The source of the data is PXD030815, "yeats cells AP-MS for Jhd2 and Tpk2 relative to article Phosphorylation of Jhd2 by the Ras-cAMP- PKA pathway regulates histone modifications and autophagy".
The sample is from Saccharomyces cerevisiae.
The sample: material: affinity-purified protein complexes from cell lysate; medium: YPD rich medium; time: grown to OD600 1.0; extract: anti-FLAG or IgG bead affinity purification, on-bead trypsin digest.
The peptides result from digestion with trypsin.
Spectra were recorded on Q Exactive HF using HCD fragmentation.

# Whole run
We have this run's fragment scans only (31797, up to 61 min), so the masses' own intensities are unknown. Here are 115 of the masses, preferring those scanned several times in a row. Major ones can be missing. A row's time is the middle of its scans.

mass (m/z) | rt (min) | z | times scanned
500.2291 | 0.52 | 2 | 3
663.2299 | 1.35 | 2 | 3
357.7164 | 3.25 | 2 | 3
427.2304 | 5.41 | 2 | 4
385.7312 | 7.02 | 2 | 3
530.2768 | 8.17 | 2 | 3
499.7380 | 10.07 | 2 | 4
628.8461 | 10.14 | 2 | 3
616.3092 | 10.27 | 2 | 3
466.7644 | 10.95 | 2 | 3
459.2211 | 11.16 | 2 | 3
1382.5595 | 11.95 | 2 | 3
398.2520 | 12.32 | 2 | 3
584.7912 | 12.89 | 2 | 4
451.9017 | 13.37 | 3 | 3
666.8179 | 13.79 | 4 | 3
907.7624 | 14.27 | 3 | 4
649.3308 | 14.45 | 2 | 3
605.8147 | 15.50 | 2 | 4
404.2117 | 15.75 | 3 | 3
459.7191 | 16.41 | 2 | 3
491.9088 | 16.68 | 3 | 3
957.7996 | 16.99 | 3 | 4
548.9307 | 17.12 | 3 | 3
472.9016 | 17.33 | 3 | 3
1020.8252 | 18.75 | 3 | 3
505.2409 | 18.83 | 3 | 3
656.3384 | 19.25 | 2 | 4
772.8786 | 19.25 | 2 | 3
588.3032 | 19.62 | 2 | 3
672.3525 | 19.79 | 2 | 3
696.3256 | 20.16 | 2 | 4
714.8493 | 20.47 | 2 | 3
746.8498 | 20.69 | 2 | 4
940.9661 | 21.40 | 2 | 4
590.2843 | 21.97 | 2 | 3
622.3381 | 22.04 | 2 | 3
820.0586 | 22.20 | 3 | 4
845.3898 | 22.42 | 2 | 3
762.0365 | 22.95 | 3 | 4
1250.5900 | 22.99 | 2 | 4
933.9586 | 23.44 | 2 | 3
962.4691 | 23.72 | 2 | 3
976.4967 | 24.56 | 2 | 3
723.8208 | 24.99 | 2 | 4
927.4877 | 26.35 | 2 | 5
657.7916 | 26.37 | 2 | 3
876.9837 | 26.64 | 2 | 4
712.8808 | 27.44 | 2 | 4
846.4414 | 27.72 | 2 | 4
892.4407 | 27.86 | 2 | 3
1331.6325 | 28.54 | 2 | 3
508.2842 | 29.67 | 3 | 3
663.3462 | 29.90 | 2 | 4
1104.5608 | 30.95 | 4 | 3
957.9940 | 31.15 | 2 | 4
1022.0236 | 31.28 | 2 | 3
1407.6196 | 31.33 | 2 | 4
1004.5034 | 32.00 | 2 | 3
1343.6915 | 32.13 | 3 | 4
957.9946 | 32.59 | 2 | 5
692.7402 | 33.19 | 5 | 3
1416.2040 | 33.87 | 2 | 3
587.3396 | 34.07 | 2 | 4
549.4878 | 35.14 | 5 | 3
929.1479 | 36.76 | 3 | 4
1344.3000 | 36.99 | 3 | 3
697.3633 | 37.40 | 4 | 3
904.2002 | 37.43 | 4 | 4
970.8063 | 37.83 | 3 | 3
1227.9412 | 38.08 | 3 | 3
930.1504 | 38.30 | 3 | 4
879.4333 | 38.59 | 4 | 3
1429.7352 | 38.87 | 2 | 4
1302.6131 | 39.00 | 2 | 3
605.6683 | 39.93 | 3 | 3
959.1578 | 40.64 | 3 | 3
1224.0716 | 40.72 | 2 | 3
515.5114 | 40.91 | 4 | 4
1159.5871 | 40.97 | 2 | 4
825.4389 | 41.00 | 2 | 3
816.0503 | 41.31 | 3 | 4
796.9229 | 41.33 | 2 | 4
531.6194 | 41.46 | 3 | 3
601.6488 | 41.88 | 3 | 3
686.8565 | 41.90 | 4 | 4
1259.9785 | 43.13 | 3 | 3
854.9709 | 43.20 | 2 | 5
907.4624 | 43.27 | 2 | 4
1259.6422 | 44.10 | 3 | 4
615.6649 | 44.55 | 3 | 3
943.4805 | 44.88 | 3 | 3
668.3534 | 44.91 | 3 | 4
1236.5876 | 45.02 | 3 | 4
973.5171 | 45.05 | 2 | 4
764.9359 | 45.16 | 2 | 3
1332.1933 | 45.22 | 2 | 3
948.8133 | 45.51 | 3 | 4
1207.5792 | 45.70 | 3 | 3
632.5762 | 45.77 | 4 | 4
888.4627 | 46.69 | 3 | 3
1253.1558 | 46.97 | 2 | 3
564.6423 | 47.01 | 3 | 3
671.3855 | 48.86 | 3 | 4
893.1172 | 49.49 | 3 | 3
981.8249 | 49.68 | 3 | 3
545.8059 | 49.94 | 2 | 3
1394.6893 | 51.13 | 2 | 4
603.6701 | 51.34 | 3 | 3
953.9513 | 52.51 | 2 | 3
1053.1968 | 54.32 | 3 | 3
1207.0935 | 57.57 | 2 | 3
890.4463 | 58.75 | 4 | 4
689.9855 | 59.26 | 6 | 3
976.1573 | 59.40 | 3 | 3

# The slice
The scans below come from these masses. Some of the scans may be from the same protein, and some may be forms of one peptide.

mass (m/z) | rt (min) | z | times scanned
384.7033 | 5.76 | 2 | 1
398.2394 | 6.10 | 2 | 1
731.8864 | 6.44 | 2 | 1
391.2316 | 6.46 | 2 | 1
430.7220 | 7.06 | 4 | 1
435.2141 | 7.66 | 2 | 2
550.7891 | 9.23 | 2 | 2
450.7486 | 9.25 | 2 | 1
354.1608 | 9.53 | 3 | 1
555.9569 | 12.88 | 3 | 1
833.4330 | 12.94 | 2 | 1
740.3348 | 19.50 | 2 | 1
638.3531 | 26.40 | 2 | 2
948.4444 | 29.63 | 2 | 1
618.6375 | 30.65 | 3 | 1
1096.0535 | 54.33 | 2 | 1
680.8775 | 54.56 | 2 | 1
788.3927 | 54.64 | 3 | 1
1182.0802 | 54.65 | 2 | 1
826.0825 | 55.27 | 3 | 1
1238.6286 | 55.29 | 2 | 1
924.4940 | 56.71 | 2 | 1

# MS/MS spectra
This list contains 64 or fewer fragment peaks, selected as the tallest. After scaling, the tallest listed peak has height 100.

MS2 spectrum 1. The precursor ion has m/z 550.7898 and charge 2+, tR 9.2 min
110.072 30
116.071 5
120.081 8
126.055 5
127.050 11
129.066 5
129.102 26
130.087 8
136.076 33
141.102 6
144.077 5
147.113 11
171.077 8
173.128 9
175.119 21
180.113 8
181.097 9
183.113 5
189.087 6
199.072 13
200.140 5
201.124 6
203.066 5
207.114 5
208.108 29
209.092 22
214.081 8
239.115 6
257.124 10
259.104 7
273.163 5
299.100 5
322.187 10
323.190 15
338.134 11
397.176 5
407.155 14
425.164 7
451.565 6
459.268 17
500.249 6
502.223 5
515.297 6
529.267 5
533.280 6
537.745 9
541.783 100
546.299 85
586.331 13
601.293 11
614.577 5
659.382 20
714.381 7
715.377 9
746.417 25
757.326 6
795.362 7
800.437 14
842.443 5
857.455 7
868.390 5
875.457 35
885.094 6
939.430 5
Matched peaks: 173.128 (internal-SI-CO); 175.119 (y1); 183.113 (internal-SI-H2O); 201.124 (internal-SI); 208.108 (b2-H2O); 209.092 (b2-NH3); 259.104 (internal-SGN); 338.134 (b3-NH3); 425.164 (b4-NH3); 459.268 (y4); 529.267 (y5-NH3); 541.783 (prec-H2O++); 546.299 (y5); 659.382 (y6); 746.417 (y7); 795.362 (b8-H2O); 875.457 (y8)
Rank 1: QPESISGNLR
Probability correct: 0.99

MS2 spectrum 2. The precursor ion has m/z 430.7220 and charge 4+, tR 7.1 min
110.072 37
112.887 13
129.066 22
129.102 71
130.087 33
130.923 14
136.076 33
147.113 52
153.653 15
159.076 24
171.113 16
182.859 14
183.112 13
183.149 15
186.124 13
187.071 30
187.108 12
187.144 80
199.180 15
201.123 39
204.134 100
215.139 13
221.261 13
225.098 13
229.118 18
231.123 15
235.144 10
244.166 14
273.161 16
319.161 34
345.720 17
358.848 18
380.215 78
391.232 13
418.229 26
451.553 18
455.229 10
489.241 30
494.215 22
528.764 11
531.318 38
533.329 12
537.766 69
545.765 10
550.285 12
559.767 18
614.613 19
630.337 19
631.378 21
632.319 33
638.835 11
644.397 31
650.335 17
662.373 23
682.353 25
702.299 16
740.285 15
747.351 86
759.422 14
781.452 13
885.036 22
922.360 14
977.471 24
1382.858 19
Matched peaks: 110.072 (Imm-H); 129.066 (b2); 129.102 (y1-H2O); 130.087 (y1-NH3); 147.113 (y1); 186.124 (y2-H2O); 187.108 (y2-NH3); 204.134 (y2); 319.161 (y3); 391.232 (y7++); 418.229 (y4); 531.318 (y5); 550.285 (y15+++); 638.835 (y11++); 644.397 (y6); 682.353 (y12++); 781.452 (y7)
Rank 1: AGEVSHDDKHIIVDGK
Probability correct: 0.99

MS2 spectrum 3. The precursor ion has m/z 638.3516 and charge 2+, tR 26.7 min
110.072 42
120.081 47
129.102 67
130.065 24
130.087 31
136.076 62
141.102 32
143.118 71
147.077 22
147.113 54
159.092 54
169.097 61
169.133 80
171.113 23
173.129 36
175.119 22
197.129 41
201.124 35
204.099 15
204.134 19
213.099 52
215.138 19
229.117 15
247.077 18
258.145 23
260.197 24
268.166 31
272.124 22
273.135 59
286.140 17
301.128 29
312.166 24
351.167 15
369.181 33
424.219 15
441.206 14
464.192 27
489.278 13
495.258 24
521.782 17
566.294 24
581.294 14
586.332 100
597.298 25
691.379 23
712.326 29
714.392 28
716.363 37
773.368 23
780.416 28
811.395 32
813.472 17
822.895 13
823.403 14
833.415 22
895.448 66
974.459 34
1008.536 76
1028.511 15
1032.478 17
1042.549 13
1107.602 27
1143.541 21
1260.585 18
Matched peaks: 129.102 (y1-H2O); 130.087 (y1-NH3); 136.076 (Imm-Y); 141.102 (a2); 147.113 (y1); 169.097 (b2); 204.134 (y2); 268.166 (b3); 424.219 (y4); 495.258 (y5); 566.294 (y6); 895.448 (y9); 1008.536 (y10); 1107.602 (y11)
Rank 1: APVIDTLAAGYGK
Probability correct: 0.99

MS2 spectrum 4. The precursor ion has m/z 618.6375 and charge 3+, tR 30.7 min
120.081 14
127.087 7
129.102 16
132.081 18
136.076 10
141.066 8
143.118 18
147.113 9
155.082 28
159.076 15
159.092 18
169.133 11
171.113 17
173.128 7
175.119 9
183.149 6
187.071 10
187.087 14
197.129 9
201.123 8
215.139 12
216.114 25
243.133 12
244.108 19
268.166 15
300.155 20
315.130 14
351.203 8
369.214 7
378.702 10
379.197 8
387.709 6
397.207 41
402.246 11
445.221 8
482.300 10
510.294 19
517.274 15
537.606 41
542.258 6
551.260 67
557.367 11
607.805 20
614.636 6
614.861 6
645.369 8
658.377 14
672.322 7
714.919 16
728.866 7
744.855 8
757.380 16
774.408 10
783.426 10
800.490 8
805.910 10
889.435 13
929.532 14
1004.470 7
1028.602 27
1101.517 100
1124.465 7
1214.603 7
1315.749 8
Matched peaks: none made
Rank 1: none found
A peptide near this m/z would explain some peaks: GEQILSTVVEDKPLLSK (3+), giving 147.113 (y1); 187.071 (b2); 315.130 (b3); 557.367 (y5); 800.490 (y7); 929.532 (y8); 1028.602 (y9); 1315.749 (y12)

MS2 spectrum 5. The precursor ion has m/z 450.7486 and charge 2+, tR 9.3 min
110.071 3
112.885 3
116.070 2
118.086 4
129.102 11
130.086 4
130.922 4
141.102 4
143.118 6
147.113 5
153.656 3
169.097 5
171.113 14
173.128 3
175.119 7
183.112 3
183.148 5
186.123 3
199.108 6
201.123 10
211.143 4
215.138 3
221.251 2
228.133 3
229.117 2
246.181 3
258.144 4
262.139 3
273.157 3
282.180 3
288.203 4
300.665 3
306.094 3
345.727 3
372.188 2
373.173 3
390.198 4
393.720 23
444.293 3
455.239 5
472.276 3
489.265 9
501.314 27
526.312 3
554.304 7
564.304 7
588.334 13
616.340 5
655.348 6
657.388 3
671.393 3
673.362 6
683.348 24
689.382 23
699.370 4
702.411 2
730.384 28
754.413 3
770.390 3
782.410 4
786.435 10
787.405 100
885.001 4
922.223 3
Matched peaks: 143.118 (a2); 171.113 (b2); 175.119 (y1); 228.133 (b3); 288.203 (y2); 444.293 (y4); 501.314 (y5); 616.340 (y6); 655.348 (y7-H2O); 673.362 (y7); 730.384 (y8); 787.405 (y9)
Rank 1: IGGGDGGVLR
Probability correct: 0.99

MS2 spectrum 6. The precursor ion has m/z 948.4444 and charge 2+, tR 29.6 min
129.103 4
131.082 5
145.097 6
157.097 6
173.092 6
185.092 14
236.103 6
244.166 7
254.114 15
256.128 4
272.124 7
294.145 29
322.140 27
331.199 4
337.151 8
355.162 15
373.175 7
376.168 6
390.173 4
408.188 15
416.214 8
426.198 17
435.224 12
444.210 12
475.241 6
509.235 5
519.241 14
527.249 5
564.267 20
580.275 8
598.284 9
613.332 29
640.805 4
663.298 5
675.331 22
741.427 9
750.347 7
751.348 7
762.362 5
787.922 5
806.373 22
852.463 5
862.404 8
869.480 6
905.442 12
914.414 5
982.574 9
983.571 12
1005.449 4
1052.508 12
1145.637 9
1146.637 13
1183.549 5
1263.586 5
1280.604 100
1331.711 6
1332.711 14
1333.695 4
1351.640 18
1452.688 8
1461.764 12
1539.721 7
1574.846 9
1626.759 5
Matched peaks: 129.103 (y1-H2O); 145.097 (a2); 157.097 (internal-GV); 173.092 (b2); 185.092 (internal-PS); 254.114 (internal-PSS-H2O); 256.128 (internal-APS); 272.124 (internal-PSS); 373.175 (internal-PSST); 376.168 (internal-PMF); 416.214 (a5); 426.198 (b5-H2O); 444.210 (b5); 475.241 (internal-PMFV); 519.241 (y4); 527.249 (b6-H2O); 598.284 (b7-H2O); 640.805 (y11++); 663.298 (internal-PMFVMG); 675.331 (y6); 806.373 (y7); 862.404 (y16++); 905.442 (y8); 1052.508 (y9); 1183.549 (y10); 1263.586 (y11-NH3); 1280.604 (y11); 1351.640 (y12); 1452.688 (y13); 1539.721 (y14); 1626.759 (y15)
Rank 1: TAPSSTAPMFVMGVNEEK
Probability correct: 0.99

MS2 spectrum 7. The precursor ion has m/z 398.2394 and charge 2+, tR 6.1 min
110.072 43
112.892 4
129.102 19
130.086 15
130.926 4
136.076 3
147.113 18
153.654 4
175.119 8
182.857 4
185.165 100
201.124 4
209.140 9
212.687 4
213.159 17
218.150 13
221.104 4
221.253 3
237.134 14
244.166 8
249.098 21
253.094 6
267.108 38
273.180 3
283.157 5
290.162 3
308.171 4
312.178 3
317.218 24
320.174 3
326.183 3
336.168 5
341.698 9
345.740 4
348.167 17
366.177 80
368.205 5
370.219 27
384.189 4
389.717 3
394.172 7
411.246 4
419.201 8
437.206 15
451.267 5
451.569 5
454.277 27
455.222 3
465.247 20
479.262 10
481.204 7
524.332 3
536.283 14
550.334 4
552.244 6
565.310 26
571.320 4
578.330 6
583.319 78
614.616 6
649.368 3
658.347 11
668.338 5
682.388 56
Matched peaks: 110.072 (Imm-H); 129.102 (y1-H2O); 130.086 (y1-NH3); 147.113 (y1); 185.165 (a2); 201.124 (y2-NH3); 209.140 (internal-HV-CO); 213.159 (b2); 218.150 (y2); 237.134 (internal-HV); 249.098 (internal-EH-H2O); 267.108 (internal-EH); 283.157 (y5-H2O++); 308.171 (internal-HVA); 317.218 (y3); 341.698 (y6++); 348.167 (internal-VEH-H2O); 366.177 (internal-VEH); 451.267 (a4); 454.277 (y4); 465.247 (internal-VEHV); 479.262 (b4); 550.334 (a5); 565.310 (y5-H2O); 578.330 (b5); 583.319 (y5); 649.368 (b6); 682.388 (y6)
Rank 1: LVEHVAK
Probability correct: 0.99

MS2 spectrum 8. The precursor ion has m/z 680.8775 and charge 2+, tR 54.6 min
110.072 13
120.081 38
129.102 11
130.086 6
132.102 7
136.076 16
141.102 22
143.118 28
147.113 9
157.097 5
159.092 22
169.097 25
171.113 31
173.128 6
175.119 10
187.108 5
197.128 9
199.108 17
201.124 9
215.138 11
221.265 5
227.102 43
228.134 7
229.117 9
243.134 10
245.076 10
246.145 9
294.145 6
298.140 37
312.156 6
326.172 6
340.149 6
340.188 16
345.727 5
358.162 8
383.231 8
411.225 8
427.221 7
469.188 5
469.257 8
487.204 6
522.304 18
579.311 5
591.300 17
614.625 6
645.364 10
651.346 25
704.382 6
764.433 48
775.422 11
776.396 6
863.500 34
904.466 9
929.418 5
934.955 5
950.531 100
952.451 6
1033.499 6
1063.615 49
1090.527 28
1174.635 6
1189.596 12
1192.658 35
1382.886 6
Matched peaks: 120.081 (Imm-F); 141.102 (a2); 169.097 (b2); 173.128 (internal-LS-CO); 175.119 (y1); 187.108 (internal-SV); 199.108 (internal-PE-CO); 201.124 (internal-LS); 215.138 (internal-EL-CO); 227.102 (internal-PE); 243.134 (internal-EL); 298.140 (b3); 340.188 (internal-PEL); 383.231 (a4); 411.225 (b4); 427.221 (internal-PELS); 522.304 (y4); 579.311 (b6-H2O); 645.364 (y11++); 651.346 (y5); 764.433 (y6); 863.500 (y7); 950.531 (y8); 1063.615 (y9); 1192.658 (y10)
Rank 1: APELSVIESIFR
Probability correct: 0.99

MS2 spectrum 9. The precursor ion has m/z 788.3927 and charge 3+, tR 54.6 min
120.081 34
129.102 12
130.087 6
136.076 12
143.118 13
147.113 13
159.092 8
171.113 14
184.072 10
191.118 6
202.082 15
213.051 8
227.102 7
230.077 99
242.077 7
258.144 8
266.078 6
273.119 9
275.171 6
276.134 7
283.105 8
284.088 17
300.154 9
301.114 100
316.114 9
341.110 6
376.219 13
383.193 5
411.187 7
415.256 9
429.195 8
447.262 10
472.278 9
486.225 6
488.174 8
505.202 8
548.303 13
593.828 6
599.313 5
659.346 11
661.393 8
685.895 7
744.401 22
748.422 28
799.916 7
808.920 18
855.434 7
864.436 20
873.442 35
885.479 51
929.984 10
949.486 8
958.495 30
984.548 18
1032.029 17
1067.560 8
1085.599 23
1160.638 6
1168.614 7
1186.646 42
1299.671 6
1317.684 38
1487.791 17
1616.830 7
Matched peaks: 120.081 (Imm-F); 129.102 (y1-H2O); 130.087 (y1-NH3); 143.118 (internal-GI-CO); 147.113 (y1); 171.113 (internal-GI); 202.082 (a2); 213.051 (b2-NH3); 230.077 (b2); 258.144 (y2-NH3); 273.119 (a3); 275.171 (y2); 276.134 (internal-AFG); 283.105 (b3-H2O); 284.088 (b3-NH3); 300.154 (internal-GIE); 301.114 (b3); 316.114 (internal-EEG); 376.219 (y3); 429.195 (internal-GIEE); 447.262 (y4); 488.174 (b5-NH3); 505.202 (b5); 548.303 (y5); 593.828 (y11++); 659.346 (y12++); 661.393 (y6); 744.401 (y14++); 748.422 (y7); 799.916 (y15-H2O++); 808.920 (y15++); 864.436 (y16-H2O++); 873.442 (y16++); 885.479 (y8); 929.984 (y17++); 949.486 (y18-H2O++); 958.495 (y18++); 984.548 (y9); 1032.029 (y19++); 1085.599 (y10); 1186.646 (y11); 1299.671 (y12-H2O); 1317.684 (y12); 1487.791 (y14); 1616.830 (y15)
Rank 1: NDAFGIEEGLMTTVHSLTATQK
Probability correct: 0.99

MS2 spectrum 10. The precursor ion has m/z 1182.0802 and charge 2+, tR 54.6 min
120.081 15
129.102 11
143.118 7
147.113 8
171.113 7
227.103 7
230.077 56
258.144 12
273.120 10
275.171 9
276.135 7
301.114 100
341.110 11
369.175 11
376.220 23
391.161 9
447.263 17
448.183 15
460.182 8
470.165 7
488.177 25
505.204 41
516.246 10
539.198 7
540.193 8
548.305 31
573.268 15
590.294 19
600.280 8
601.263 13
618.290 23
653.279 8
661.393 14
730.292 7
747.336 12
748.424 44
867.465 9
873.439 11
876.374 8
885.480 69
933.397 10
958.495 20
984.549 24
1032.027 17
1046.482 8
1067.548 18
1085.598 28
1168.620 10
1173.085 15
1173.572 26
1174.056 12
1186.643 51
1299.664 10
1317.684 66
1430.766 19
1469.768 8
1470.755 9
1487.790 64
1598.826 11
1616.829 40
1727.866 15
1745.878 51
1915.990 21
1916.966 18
The same neutral mass as scan 9, in a different charge state and at about the same time. The peaks in common include scan 9's y10, y11, y12, y14, y15, y16++, y18++ and y19++.
Matched peaks: 120.081 (Imm-F); 129.102 (y1-H2O); 143.118 (internal-GI-CO); 147.113 (y1); 171.113 (internal-GI); 230.077 (b2); 258.144 (y2-NH3); 273.120 (a3); 275.171 (y2); 276.135 (internal-AFG); 301.114 (b3); 376.220 (y3); 391.161 (internal-DAFG); 448.183 (b4); 488.177 (b5-NH3); 505.204 (b5); 548.305 (y5); 590.294 (a6); 600.280 (b6-H2O); 601.263 (b6-NH3); 618.290 (b6); 661.393 (y6); 747.336 (b7); 748.424 (y7); 867.465 (y8-H2O); 873.439 (y16++); 876.374 (b8); 885.480 (y8); 933.397 (b9); 958.495 (y18++); 984.549 (y9); 1032.027 (y19++); 1046.482 (b10); 1067.548 (y20++); 1085.598 (y10); 1173.085 (prec-H2O++); 1173.572 (prec-NH3++); 1186.643 (y11); 1299.664 (y12-H2O); 1317.684 (y12); 1430.766 (y13); 1469.768 (y14-H2O); 1470.755 (y14-NH3); 1487.790 (y14); 1598.826 (y15-H2O); 1616.829 (y15); 1727.866 (y16-H2O); 1745.878 (y16); 1915.990 (y18)
Rank 1: NDAFGIEEGLMTTVHSLTATQK
Probability correct: 0.99

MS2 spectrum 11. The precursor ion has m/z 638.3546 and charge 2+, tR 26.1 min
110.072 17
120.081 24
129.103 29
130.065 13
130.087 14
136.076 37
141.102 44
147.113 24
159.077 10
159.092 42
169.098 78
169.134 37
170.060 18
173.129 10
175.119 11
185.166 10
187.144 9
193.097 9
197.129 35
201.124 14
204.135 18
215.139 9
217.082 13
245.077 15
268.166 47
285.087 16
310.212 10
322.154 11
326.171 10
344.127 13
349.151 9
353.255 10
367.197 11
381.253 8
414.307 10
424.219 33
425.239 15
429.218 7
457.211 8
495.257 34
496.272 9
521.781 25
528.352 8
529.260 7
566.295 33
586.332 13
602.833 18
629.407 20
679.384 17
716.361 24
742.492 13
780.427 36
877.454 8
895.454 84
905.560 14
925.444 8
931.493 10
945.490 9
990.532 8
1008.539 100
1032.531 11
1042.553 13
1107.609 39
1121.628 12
Same precursor as scan 3. Recurring here: that scan's y1, y2, y4, y5, y6, y9, y10 and y11.
Matched peaks: 129.103 (y1-H2O); 130.087 (y1-NH3); 136.076 (Imm-Y); 141.102 (a2); 147.113 (y1); 169.098 (b2); 169.134 (internal-PV-CO); 187.144 (internal-TL-CO); 197.129 (internal-PV); 204.135 (y2); 215.139 (internal-TL); 217.082 (internal-DT); 268.166 (b3); 310.212 (internal-PVI); 349.151 (internal-AGYG); 353.255 (a4); 367.197 (y3); 381.253 (b4); 424.219 (y4); 425.239 (internal-PVID); 495.257 (y5); 566.295 (y6); 602.833 (y12++); 679.384 (y7); 780.427 (y8); 895.454 (y9); 990.532 (y10-H2O); 1008.539 (y10); 1107.609 (y11)
Rank 1: APVIDTLAAGYGK
Probability correct: 0.90

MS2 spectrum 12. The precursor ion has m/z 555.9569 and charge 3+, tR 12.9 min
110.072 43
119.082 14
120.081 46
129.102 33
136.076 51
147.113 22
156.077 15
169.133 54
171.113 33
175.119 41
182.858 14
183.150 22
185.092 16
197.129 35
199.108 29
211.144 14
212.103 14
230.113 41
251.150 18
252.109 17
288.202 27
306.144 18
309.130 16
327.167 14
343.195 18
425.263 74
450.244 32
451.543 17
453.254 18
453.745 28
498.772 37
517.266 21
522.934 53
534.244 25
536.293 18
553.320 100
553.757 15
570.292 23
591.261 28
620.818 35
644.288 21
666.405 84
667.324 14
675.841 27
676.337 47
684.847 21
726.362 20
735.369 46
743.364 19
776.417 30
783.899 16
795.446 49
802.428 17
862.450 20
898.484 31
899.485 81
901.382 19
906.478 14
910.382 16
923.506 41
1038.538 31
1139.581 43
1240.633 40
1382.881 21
Matched peaks: 110.072 (Imm-H); 169.133 (a2); 171.113 (internal-PT-CO); 175.119 (y1); 197.129 (b2); 199.108 (internal-PT); 212.103 (internal-TQ-H2O); 230.113 (internal-TQ); 251.150 (internal-HL); 288.202 (y2); 327.167 (internal-PTQ); 425.263 (y3); 453.254 (y7-H2O++); 453.745 (y7-NH3++); 522.934 (y13+++); 536.293 (y4-NH3); 553.320 (y4); 570.292 (y9++); 620.818 (y10++); 644.288 (internal-PTQTTD); 666.405 (y5); 675.841 (y11-H2O++); 676.337 (y11-NH3++); 684.847 (y11++); 726.362 (y12-H2O++); 735.369 (y12++); 743.364 (b7); 783.899 (y13++); 795.446 (y6); 906.478 (y7-NH3); 923.506 (y7); 1038.538 (y8); 1139.581 (y9); 1240.633 (y10)
Rank 1: VPTQTTDQELQHLR
Probability correct: 0.99

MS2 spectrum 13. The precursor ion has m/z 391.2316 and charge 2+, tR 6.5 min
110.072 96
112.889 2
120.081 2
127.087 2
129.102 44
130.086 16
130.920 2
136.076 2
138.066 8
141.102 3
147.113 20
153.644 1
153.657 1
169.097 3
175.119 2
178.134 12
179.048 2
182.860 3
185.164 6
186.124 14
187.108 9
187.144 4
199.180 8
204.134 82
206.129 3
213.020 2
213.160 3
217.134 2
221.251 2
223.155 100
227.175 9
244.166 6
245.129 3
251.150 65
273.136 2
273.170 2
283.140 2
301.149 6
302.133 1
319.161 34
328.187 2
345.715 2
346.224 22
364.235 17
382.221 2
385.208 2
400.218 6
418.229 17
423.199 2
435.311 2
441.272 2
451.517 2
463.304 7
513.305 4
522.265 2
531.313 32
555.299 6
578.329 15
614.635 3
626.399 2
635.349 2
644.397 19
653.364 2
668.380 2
Against scan 2, this peptide measures about 938.41 Da lighter. Shared peaks include scan 2's y1, y2, y3, y4, y5 and y6.
Matched peaks: 110.072 (Imm-H); 129.102 (y1-H2O); 130.086 (y1-NH3); 147.113 (y1); 185.164 (internal-IV-CO); 186.124 (y2-H2O); 187.108 (y2-NH3); 199.180 (internal-II-CO); 204.134 (y2); 213.160 (internal-IV); 223.155 (a2); 227.175 (internal-II); 251.150 (b2); 301.149 (y3-H2O); 302.133 (y3-NH3); 319.161 (y3); 328.187 (internal-IVD); 346.224 (b3-H2O); 364.235 (b3); 385.208 (internal-IVDG); 400.218 (y4-H2O); 418.229 (y4); 435.311 (a4); 441.272 (internal-IIVD); 463.304 (b4); 513.305 (y5-H2O); 531.313 (y5); 578.329 (b5); 635.349 (b6); 644.397 (y6)
Rank 1: HIIVDGK
Probability correct: 0.99

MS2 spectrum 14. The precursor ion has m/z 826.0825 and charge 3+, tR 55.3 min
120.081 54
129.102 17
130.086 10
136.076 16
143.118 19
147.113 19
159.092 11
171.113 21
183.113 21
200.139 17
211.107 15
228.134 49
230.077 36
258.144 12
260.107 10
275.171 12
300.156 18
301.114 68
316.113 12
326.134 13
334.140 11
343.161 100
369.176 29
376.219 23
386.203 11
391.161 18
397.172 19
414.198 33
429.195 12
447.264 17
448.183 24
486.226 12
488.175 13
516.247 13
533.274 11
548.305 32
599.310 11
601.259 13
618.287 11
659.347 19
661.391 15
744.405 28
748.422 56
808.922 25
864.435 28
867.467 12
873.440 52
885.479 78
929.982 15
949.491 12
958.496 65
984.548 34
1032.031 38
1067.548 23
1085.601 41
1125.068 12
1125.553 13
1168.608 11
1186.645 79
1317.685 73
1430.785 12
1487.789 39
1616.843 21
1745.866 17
Against scan 9, this peptide measures about 113.07 Da heavier. Shared peaks include scan 9's y14, y14++, y15, y15++, y16++, y17++, y18++ and y19++.
Matched peaks: 120.081 (Imm-F); 129.102 (y1-H2O); 130.086 (y1-NH3); 143.118 (internal-GI-CO); 147.113 (y1); 171.113 (internal-GI); 200.139 (a2); 211.107 (b2-NH3); 228.134 (b2); 230.077 (internal-ND); 258.144 (y2-NH3); 275.171 (y2); 300.156 (internal-GIE); 301.114 (internal-NDA); 316.113 (internal-EEG); 326.134 (b3-NH3); 334.140 (internal-DAF); 343.161 (b3); 376.219 (y3); 386.203 (a4); 391.161 (internal-DAFG); 397.172 (b4-NH3); 414.198 (b4); 429.195 (internal-GIEE); 448.183 (internal-NDAF); 548.305 (y5); 601.259 (b6-NH3); 618.287 (b6); 659.347 (y12++); 661.391 (y6); 744.405 (y14++); 748.422 (y7); 808.922 (y15++); 864.435 (y16-H2O++); 867.467 (y8-H2O); 873.440 (y16++); 885.479 (y8); 929.982 (y17++); 949.491 (y18-H2O++); 958.496 (y18++); 984.548 (y9); 1032.031 (y19++); 1067.548 (y20++); 1085.601 (y10); 1125.068 (y21++); 1186.645 (y11); 1317.685 (y12); 1430.785 (y13); 1487.789 (y14); 1616.843 (y15); 1745.866 (y16)
Rank 1: INDAFGIEEGLMTTVHSLTATQK
Probability correct: 0.99

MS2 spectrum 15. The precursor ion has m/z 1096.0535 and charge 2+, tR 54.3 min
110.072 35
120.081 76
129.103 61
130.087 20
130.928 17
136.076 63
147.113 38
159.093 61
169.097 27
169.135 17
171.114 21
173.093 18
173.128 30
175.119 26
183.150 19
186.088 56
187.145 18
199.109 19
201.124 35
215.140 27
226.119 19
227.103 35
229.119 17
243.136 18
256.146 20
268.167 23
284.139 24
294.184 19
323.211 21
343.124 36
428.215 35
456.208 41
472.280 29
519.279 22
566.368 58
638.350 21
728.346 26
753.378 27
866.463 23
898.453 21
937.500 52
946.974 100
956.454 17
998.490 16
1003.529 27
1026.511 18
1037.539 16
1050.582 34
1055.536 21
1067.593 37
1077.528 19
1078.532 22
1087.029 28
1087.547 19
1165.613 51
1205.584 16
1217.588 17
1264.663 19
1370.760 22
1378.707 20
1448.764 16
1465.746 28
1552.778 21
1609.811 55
Matched peaks: 120.081 (Imm-F); 129.103 (y1-H2O); 130.087 (y1-NH3); 147.113 (y1); 159.093 (Imm-W); 186.088 (b2); 201.124 (internal-DI-CO); 229.119 (internal-DI); 256.146 (internal-PW-CO); 284.139 (internal-PW); 294.184 (y2); 638.350 (y6); 753.378 (y7); 866.463 (y8); 898.453 (y17++); 937.500 (y9); 946.974 (y18++); 1003.529 (y19++); 1026.511 (b10); 1050.582 (y10); 1087.547 (prec-NH3++); 1165.613 (y11); 1264.663 (y12); 1378.707 (y13); 1465.746 (y14); 1552.778 (y15); 1609.811 (y16)
Rank 1: ANLPWGSSNVDIAIDSTGVFK
Probability correct: 0.99

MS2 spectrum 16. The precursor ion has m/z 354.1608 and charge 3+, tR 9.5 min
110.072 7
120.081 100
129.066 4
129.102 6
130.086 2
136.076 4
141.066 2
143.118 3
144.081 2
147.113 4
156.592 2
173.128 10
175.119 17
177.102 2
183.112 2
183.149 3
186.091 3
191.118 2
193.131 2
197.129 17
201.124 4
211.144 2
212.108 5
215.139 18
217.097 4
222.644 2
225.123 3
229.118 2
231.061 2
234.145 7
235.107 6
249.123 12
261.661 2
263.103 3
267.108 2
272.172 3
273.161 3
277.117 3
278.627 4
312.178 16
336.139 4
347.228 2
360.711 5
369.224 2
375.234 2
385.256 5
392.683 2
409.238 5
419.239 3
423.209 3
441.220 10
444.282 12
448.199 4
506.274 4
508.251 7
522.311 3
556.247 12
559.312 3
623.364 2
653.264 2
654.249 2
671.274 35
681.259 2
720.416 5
Matched peaks: 110.072 (Imm-H); 120.081 (Imm-F); 156.592 (y2++); 175.119 (y1); 201.124 (internal-ID-CO); 212.108 (y3-H2O++); 229.118 (internal-ID); 231.061 (internal-DD); 249.123 (a2); 267.108 (internal-EH); 277.117 (b2); 278.627 (y4++); 312.178 (y2); 336.139 (y5++); 392.683 (y6++); 423.209 (y3-H2O); 441.220 (y3); 448.199 (y7-H2O++); 556.247 (y4); 653.264 (y5-H2O); 654.249 (y5-NH3); 671.274 (y5)
Rank 1: FEIDDEHR
Probability correct: 0.99

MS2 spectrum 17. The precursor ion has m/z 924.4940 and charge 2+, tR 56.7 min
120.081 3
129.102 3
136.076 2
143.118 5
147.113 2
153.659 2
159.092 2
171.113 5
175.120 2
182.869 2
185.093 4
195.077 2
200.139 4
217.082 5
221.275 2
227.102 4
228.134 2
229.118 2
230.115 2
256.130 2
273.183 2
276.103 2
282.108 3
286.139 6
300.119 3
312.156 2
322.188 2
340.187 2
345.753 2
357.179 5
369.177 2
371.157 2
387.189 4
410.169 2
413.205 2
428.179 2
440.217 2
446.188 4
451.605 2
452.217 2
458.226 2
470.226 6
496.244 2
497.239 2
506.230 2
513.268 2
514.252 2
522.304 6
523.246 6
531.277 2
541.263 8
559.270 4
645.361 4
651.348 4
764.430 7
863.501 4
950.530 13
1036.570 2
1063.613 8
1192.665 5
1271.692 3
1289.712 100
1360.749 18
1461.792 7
Compared with scan 8, this peptide measures about 487.23 Da heavier. Recurring here: scan 8's y4, y5, y6, y7, y8, y9, y10 and y11++.
Matched peaks: 120.081 (Imm-F); 143.118 (a2); 171.113 (b2); 175.120 (y1); 217.082 (internal-DT); 227.102 (internal-PE); 229.118 (internal-LD); 286.139 (b3); 322.188 (y2); 340.187 (internal-PEL); 369.177 (b4-H2O); 387.189 (b4); 470.226 (b5-H2O); 522.304 (y4); 531.277 (a6); 541.263 (b6-H2O); 559.270 (b6); 645.361 (y11++); 651.348 (y5); 764.430 (y6); 863.501 (y7); 950.530 (y8); 1063.613 (y9); 1192.665 (y10); 1271.692 (y11-H2O); 1289.712 (y11); 1360.749 (y12); 1461.792 (y13)
Rank 1: GLDTTAPELSVIESIFR
Probability correct: 0.99

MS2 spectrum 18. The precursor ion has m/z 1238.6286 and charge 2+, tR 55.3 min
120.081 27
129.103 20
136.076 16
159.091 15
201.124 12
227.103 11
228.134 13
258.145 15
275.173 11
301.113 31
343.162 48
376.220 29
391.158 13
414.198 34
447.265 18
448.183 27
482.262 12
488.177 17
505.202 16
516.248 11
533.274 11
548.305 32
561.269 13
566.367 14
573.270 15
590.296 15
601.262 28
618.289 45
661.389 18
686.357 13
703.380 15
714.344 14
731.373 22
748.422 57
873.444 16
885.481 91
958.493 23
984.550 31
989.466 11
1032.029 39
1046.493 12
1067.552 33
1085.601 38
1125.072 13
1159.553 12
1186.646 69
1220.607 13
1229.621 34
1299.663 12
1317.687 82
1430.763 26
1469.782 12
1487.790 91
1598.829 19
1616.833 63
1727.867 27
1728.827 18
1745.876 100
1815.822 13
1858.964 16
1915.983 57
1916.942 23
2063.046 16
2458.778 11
The same neutral mass as scan 14, at another charge and at about the same time. Shared peaks include scan 14's y14, y15, y16, y16++, y18++, y19++, y20++ and y21++.
Matched peaks: 120.081 (Imm-F); 129.103 (y1-H2O); 201.124 (internal-TV); 228.134 (b2); 258.145 (y2-NH3); 275.173 (y2); 301.113 (internal-NDA); 343.162 (b3); 376.220 (y3); 414.198 (b4); 448.183 (internal-NDAF); 533.274 (a5); 548.305 (y5); 561.269 (b5); 590.296 (a6); 601.262 (b6-NH3); 618.289 (b6); 661.389 (y6); 703.380 (a7); 714.344 (b7-NH3); 731.373 (b7); 748.422 (y7); 873.444 (y16++); 885.481 (y8); 958.493 (y18++); 984.550 (y9); 989.466 (b9); 1032.029 (y19++); 1046.493 (b10); 1067.552 (y20++); 1085.601 (y10); 1125.072 (y21++); 1159.553 (b11); 1186.646 (y11); 1229.621 (prec-H2O++); 1299.663 (y12-H2O); 1317.687 (y12); 1430.763 (y13); 1469.782 (y14-H2O); 1487.790 (y14); 1598.829 (y15-H2O); 1616.833 (y15); 1727.867 (y16-H2O); 1728.827 (b16); 1745.876 (y16); 1858.964 (y17); 1915.983 (y18); 2063.046 (y19)
Rank 1: INDAFGIEEGLMTTVHSLTATQK
Probability correct: 0.99

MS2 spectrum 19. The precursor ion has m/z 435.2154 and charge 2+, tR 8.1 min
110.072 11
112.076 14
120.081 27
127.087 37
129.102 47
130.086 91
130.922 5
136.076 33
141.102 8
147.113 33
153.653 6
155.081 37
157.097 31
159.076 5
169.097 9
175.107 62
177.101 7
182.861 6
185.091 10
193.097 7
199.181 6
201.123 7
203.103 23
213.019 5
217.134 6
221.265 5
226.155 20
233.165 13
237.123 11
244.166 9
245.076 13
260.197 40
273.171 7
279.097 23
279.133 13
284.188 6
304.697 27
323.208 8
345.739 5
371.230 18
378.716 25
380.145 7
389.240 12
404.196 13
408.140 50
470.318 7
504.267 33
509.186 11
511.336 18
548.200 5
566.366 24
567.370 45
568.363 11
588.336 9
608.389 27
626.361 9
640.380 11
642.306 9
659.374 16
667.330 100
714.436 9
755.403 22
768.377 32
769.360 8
Matched peaks: 129.102 (y1-H2O); 130.086 (y1-NH3); 136.076 (Imm-Y); 147.113 (y1); 175.107 (a2); 185.091 (b2-H2O); 203.103 (b2); 260.197 (y2); 371.230 (y3-H2O); 380.145 (internal-TYD); 389.240 (y3); 408.140 (internal-YDE); 504.267 (y4); 509.186 (internal-TYDE); 667.330 (y5); 768.377 (y6)
Rank 1: TTYDEIK
Probability correct: 0.99

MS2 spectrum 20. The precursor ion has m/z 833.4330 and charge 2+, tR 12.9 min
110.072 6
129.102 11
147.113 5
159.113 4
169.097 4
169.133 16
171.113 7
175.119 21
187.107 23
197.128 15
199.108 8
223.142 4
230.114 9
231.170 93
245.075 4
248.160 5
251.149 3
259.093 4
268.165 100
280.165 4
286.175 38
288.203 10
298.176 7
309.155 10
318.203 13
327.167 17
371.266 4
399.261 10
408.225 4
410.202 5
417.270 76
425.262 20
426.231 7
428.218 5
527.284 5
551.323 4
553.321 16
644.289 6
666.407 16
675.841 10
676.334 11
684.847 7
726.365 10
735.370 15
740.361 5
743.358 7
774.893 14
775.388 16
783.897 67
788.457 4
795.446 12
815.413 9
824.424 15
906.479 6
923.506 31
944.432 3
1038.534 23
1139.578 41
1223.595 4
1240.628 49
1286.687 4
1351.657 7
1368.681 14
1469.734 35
Same neutral mass as scan 12, at another charge and at about the same time. The peaks in common include that scan's y6, y7, y8, y9, y10, y11++, y12++ and y13++.
Matched peaks: 110.072 (Imm-H); 169.133 (a2); 171.113 (internal-PT-CO); 175.119 (y1); 197.128 (b2); 199.108 (internal-PT); 230.114 (internal-TQ); 251.149 (internal-HL); 280.165 (b3-H2O); 288.203 (y2); 298.176 (b3); 309.155 (internal-PTQ-H2O); 327.167 (internal-PTQ); 408.225 (b4-H2O); 425.262 (y3); 426.231 (b4); 527.284 (b5); 553.321 (y4); 644.289 (internal-PTQTTD); 666.407 (y5); 675.841 (y11-H2O++); 676.334 (y11-NH3++); 684.847 (y11++); 726.365 (y12-H2O++); 735.370 (y12++); 743.358 (b7); 774.893 (y13-H2O++); 775.388 (y13-NH3++); 783.897 (y13++); 795.446 (y6); 824.424 (prec-H2O++); 906.479 (y7-NH3); 923.506 (y7); 1038.534 (y8); 1139.578 (y9); 1223.595 (b11-H2O); 1240.628 (y10); 1351.657 (y11-NH3); 1368.681 (y11); 1469.734 (y12)
Rank 1: VPTQTTDQELQHLR
Probability correct: 0.99

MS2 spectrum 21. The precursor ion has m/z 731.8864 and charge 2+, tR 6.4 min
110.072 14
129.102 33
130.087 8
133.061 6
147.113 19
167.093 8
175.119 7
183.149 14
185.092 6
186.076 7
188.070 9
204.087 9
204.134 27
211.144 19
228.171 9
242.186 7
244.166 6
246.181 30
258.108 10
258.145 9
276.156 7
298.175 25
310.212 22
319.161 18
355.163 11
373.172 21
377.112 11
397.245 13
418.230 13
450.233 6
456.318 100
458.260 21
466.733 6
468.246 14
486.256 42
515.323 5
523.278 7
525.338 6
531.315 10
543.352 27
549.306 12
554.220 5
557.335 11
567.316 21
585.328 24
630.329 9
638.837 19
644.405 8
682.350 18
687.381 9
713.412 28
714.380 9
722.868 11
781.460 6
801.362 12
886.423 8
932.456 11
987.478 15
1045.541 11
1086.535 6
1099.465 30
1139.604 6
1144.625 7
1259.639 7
Against scan 2, the neutral mass is about 257.10 Da lighter. Shared peaks include that scan's y2, y3, y4, y5, y6, y7, y11++ and y12++.
Matched peaks: 110.072 (Imm-H); 129.102 (y1-H2O); 130.087 (y1-NH3); 147.113 (y1); 204.134 (y2); 319.161 (y3); 418.230 (y4); 466.733 (b8++); 523.278 (b9++); 531.315 (y5); 554.220 (b5); 630.329 (b11++); 638.837 (y11++); 644.405 (y6); 682.350 (y12++); 781.460 (y7); 801.362 (b7-H2O); 932.456 (b8); 1045.541 (b9); 1139.604 (y10); 1144.625 (b10); 1259.639 (b11)
Rank 1: VSHDDKHIIVDGK
Probability correct: 0.99

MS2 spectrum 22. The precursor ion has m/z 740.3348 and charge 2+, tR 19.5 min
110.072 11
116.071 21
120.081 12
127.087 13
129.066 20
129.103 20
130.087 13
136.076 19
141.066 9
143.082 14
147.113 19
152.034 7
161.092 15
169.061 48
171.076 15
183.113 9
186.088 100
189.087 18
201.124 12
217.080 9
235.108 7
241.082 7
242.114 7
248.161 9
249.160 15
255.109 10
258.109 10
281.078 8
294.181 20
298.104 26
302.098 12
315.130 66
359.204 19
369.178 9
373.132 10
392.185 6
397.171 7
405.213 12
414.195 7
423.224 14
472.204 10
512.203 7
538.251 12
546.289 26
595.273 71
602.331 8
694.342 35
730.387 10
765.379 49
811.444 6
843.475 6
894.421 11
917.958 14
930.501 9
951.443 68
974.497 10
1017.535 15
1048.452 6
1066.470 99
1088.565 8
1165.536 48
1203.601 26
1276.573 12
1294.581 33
Matched peaks: 120.081 (Imm-F); 129.103 (y1-H2O); 130.087 (y1-NH3); 147.113 (y1); 169.061 (b2-NH3); 186.088 (b2); 258.109 (internal-QE); 294.181 (y2); 298.104 (b3-NH3); 302.098 (internal-DGE); 315.130 (b3); 397.171 (b4-NH3); 405.213 (y3-H2O); 414.195 (b4); 423.224 (y3); 472.204 (internal-QEVD); 512.203 (b5-NH3); 538.251 (y4); 595.273 (y5); 694.342 (y6); 765.379 (y7); 894.421 (y8); 951.443 (y9); 1048.452 (y10-H2O); 1066.470 (y10); 1165.536 (y11); 1276.573 (y12-H2O); 1294.581 (y12)
Rank 1: GQEVDGEAVGDEFK
Probability correct: 0.99

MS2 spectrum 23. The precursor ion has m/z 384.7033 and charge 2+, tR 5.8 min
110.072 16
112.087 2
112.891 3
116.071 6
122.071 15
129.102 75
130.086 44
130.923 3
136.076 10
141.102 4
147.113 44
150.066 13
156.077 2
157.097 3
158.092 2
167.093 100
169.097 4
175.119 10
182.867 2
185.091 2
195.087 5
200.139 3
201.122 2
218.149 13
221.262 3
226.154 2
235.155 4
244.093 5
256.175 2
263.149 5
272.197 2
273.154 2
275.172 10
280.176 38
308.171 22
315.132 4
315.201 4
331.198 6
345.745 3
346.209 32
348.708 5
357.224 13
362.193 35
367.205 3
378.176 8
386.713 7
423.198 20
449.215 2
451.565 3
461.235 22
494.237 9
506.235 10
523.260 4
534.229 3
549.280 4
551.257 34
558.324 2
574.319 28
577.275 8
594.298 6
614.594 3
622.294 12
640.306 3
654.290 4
Matched peaks: 110.072 (Imm-H); 129.102 (y1-H2O); 130.086 (y1-NH3); 147.113 (y1); 167.093 (a1); 195.087 (b1); 200.139 (y2-H2O); 201.122 (y2-NH3); 218.149 (y2); 244.093 (internal-DAG); 275.172 (y3); 280.176 (a2); 308.171 (b2); 315.132 (internal-DAGA); 346.209 (y4); 423.198 (b3); 461.235 (y5); 494.237 (b4); 523.260 (a5); 551.257 (b5); 574.319 (y6); 594.298 (a6); 622.294 (b6)
Rank 1: (cam)-HIDAGAK
Probability correct: 0.75
Alternatives: H(cam)IDAGAK (0.15)

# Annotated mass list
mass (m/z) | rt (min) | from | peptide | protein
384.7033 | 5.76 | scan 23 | (cam)-HIDAGAK (site uncertain) | TDH3 (or a close relative)
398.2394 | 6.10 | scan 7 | LVEHVAK | TDH3 (or a close relative)
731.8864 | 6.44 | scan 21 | VSHDDKHIIVDGK | TDH3
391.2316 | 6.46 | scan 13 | HIIVDGK | TDH3
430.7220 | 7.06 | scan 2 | AGEVSHDDKHIIVDGK | TDH3
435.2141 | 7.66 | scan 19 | TTYDEIK | TDH3 (or a close relative)
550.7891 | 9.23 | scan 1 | QPESISGNLR | TIF6
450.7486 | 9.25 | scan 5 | IGGGDGGVLR | SPE3 (or a close relative)
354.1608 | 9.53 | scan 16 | FEIDDEHR | RPS6A
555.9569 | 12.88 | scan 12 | VPTQTTDQELQHLR | TIF6
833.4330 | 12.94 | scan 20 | VPTQTTDQELQHLR | TIF6
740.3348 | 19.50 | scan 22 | GQEVDGEAVGDEFK | RPS6A
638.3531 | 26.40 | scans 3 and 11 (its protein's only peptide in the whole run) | APVIDTLAAGYGK | RPL28 (rests on one peptide)
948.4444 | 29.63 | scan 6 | TAPSSTAPMFVMGVNEEK | TDH3 (or a close relative)
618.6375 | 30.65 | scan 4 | unknown | -
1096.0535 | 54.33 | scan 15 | ANLPWGSSNVDIAIDSTGVFK | TDH3
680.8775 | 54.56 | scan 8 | APELSVIESIFR | TIF6
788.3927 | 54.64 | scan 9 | NDAFGIEEGLMTTVHSLTATQK | TDH3
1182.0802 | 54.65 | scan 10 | NDAFGIEEGLMTTVHSLTATQK | TDH3
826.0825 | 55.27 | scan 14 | INDAFGIEEGLMTTVHSLTATQK | TDH3
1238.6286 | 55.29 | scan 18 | INDAFGIEEGLMTTVHSLTATQK | TDH3
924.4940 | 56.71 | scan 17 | GLDTTAPELSVIESIFR | TIF6

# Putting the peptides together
- Scans 1, 8, 12, 17 and 20: 4 peptides of Eukaryotic translation initiation factor 6 (TIF6, Q12522). These scans cover residues 72-85, 207-223 and 228-237 of its 245 residues.
- Scans 2, 6, 7, 9, 10, 13, 14, 15, 18, 19, 21 and 23: 10 peptides of Glyceraldehyde-3-phosphate dehydrogenase 3 (TDH3, P00359). These scans cover residues 55-70, 81-101, 109-115, 120-137, 162-184, 251-257 and 325-331 of its 332 residues. 4 of the peptides could also come from a close relative.
- Scans 16 and 22: 2 peptides of Small ribosomal subunit protein eS6A (RPS6A, P0CX37). These scans cover residues 16-23 and 33-46 of its 236 residues.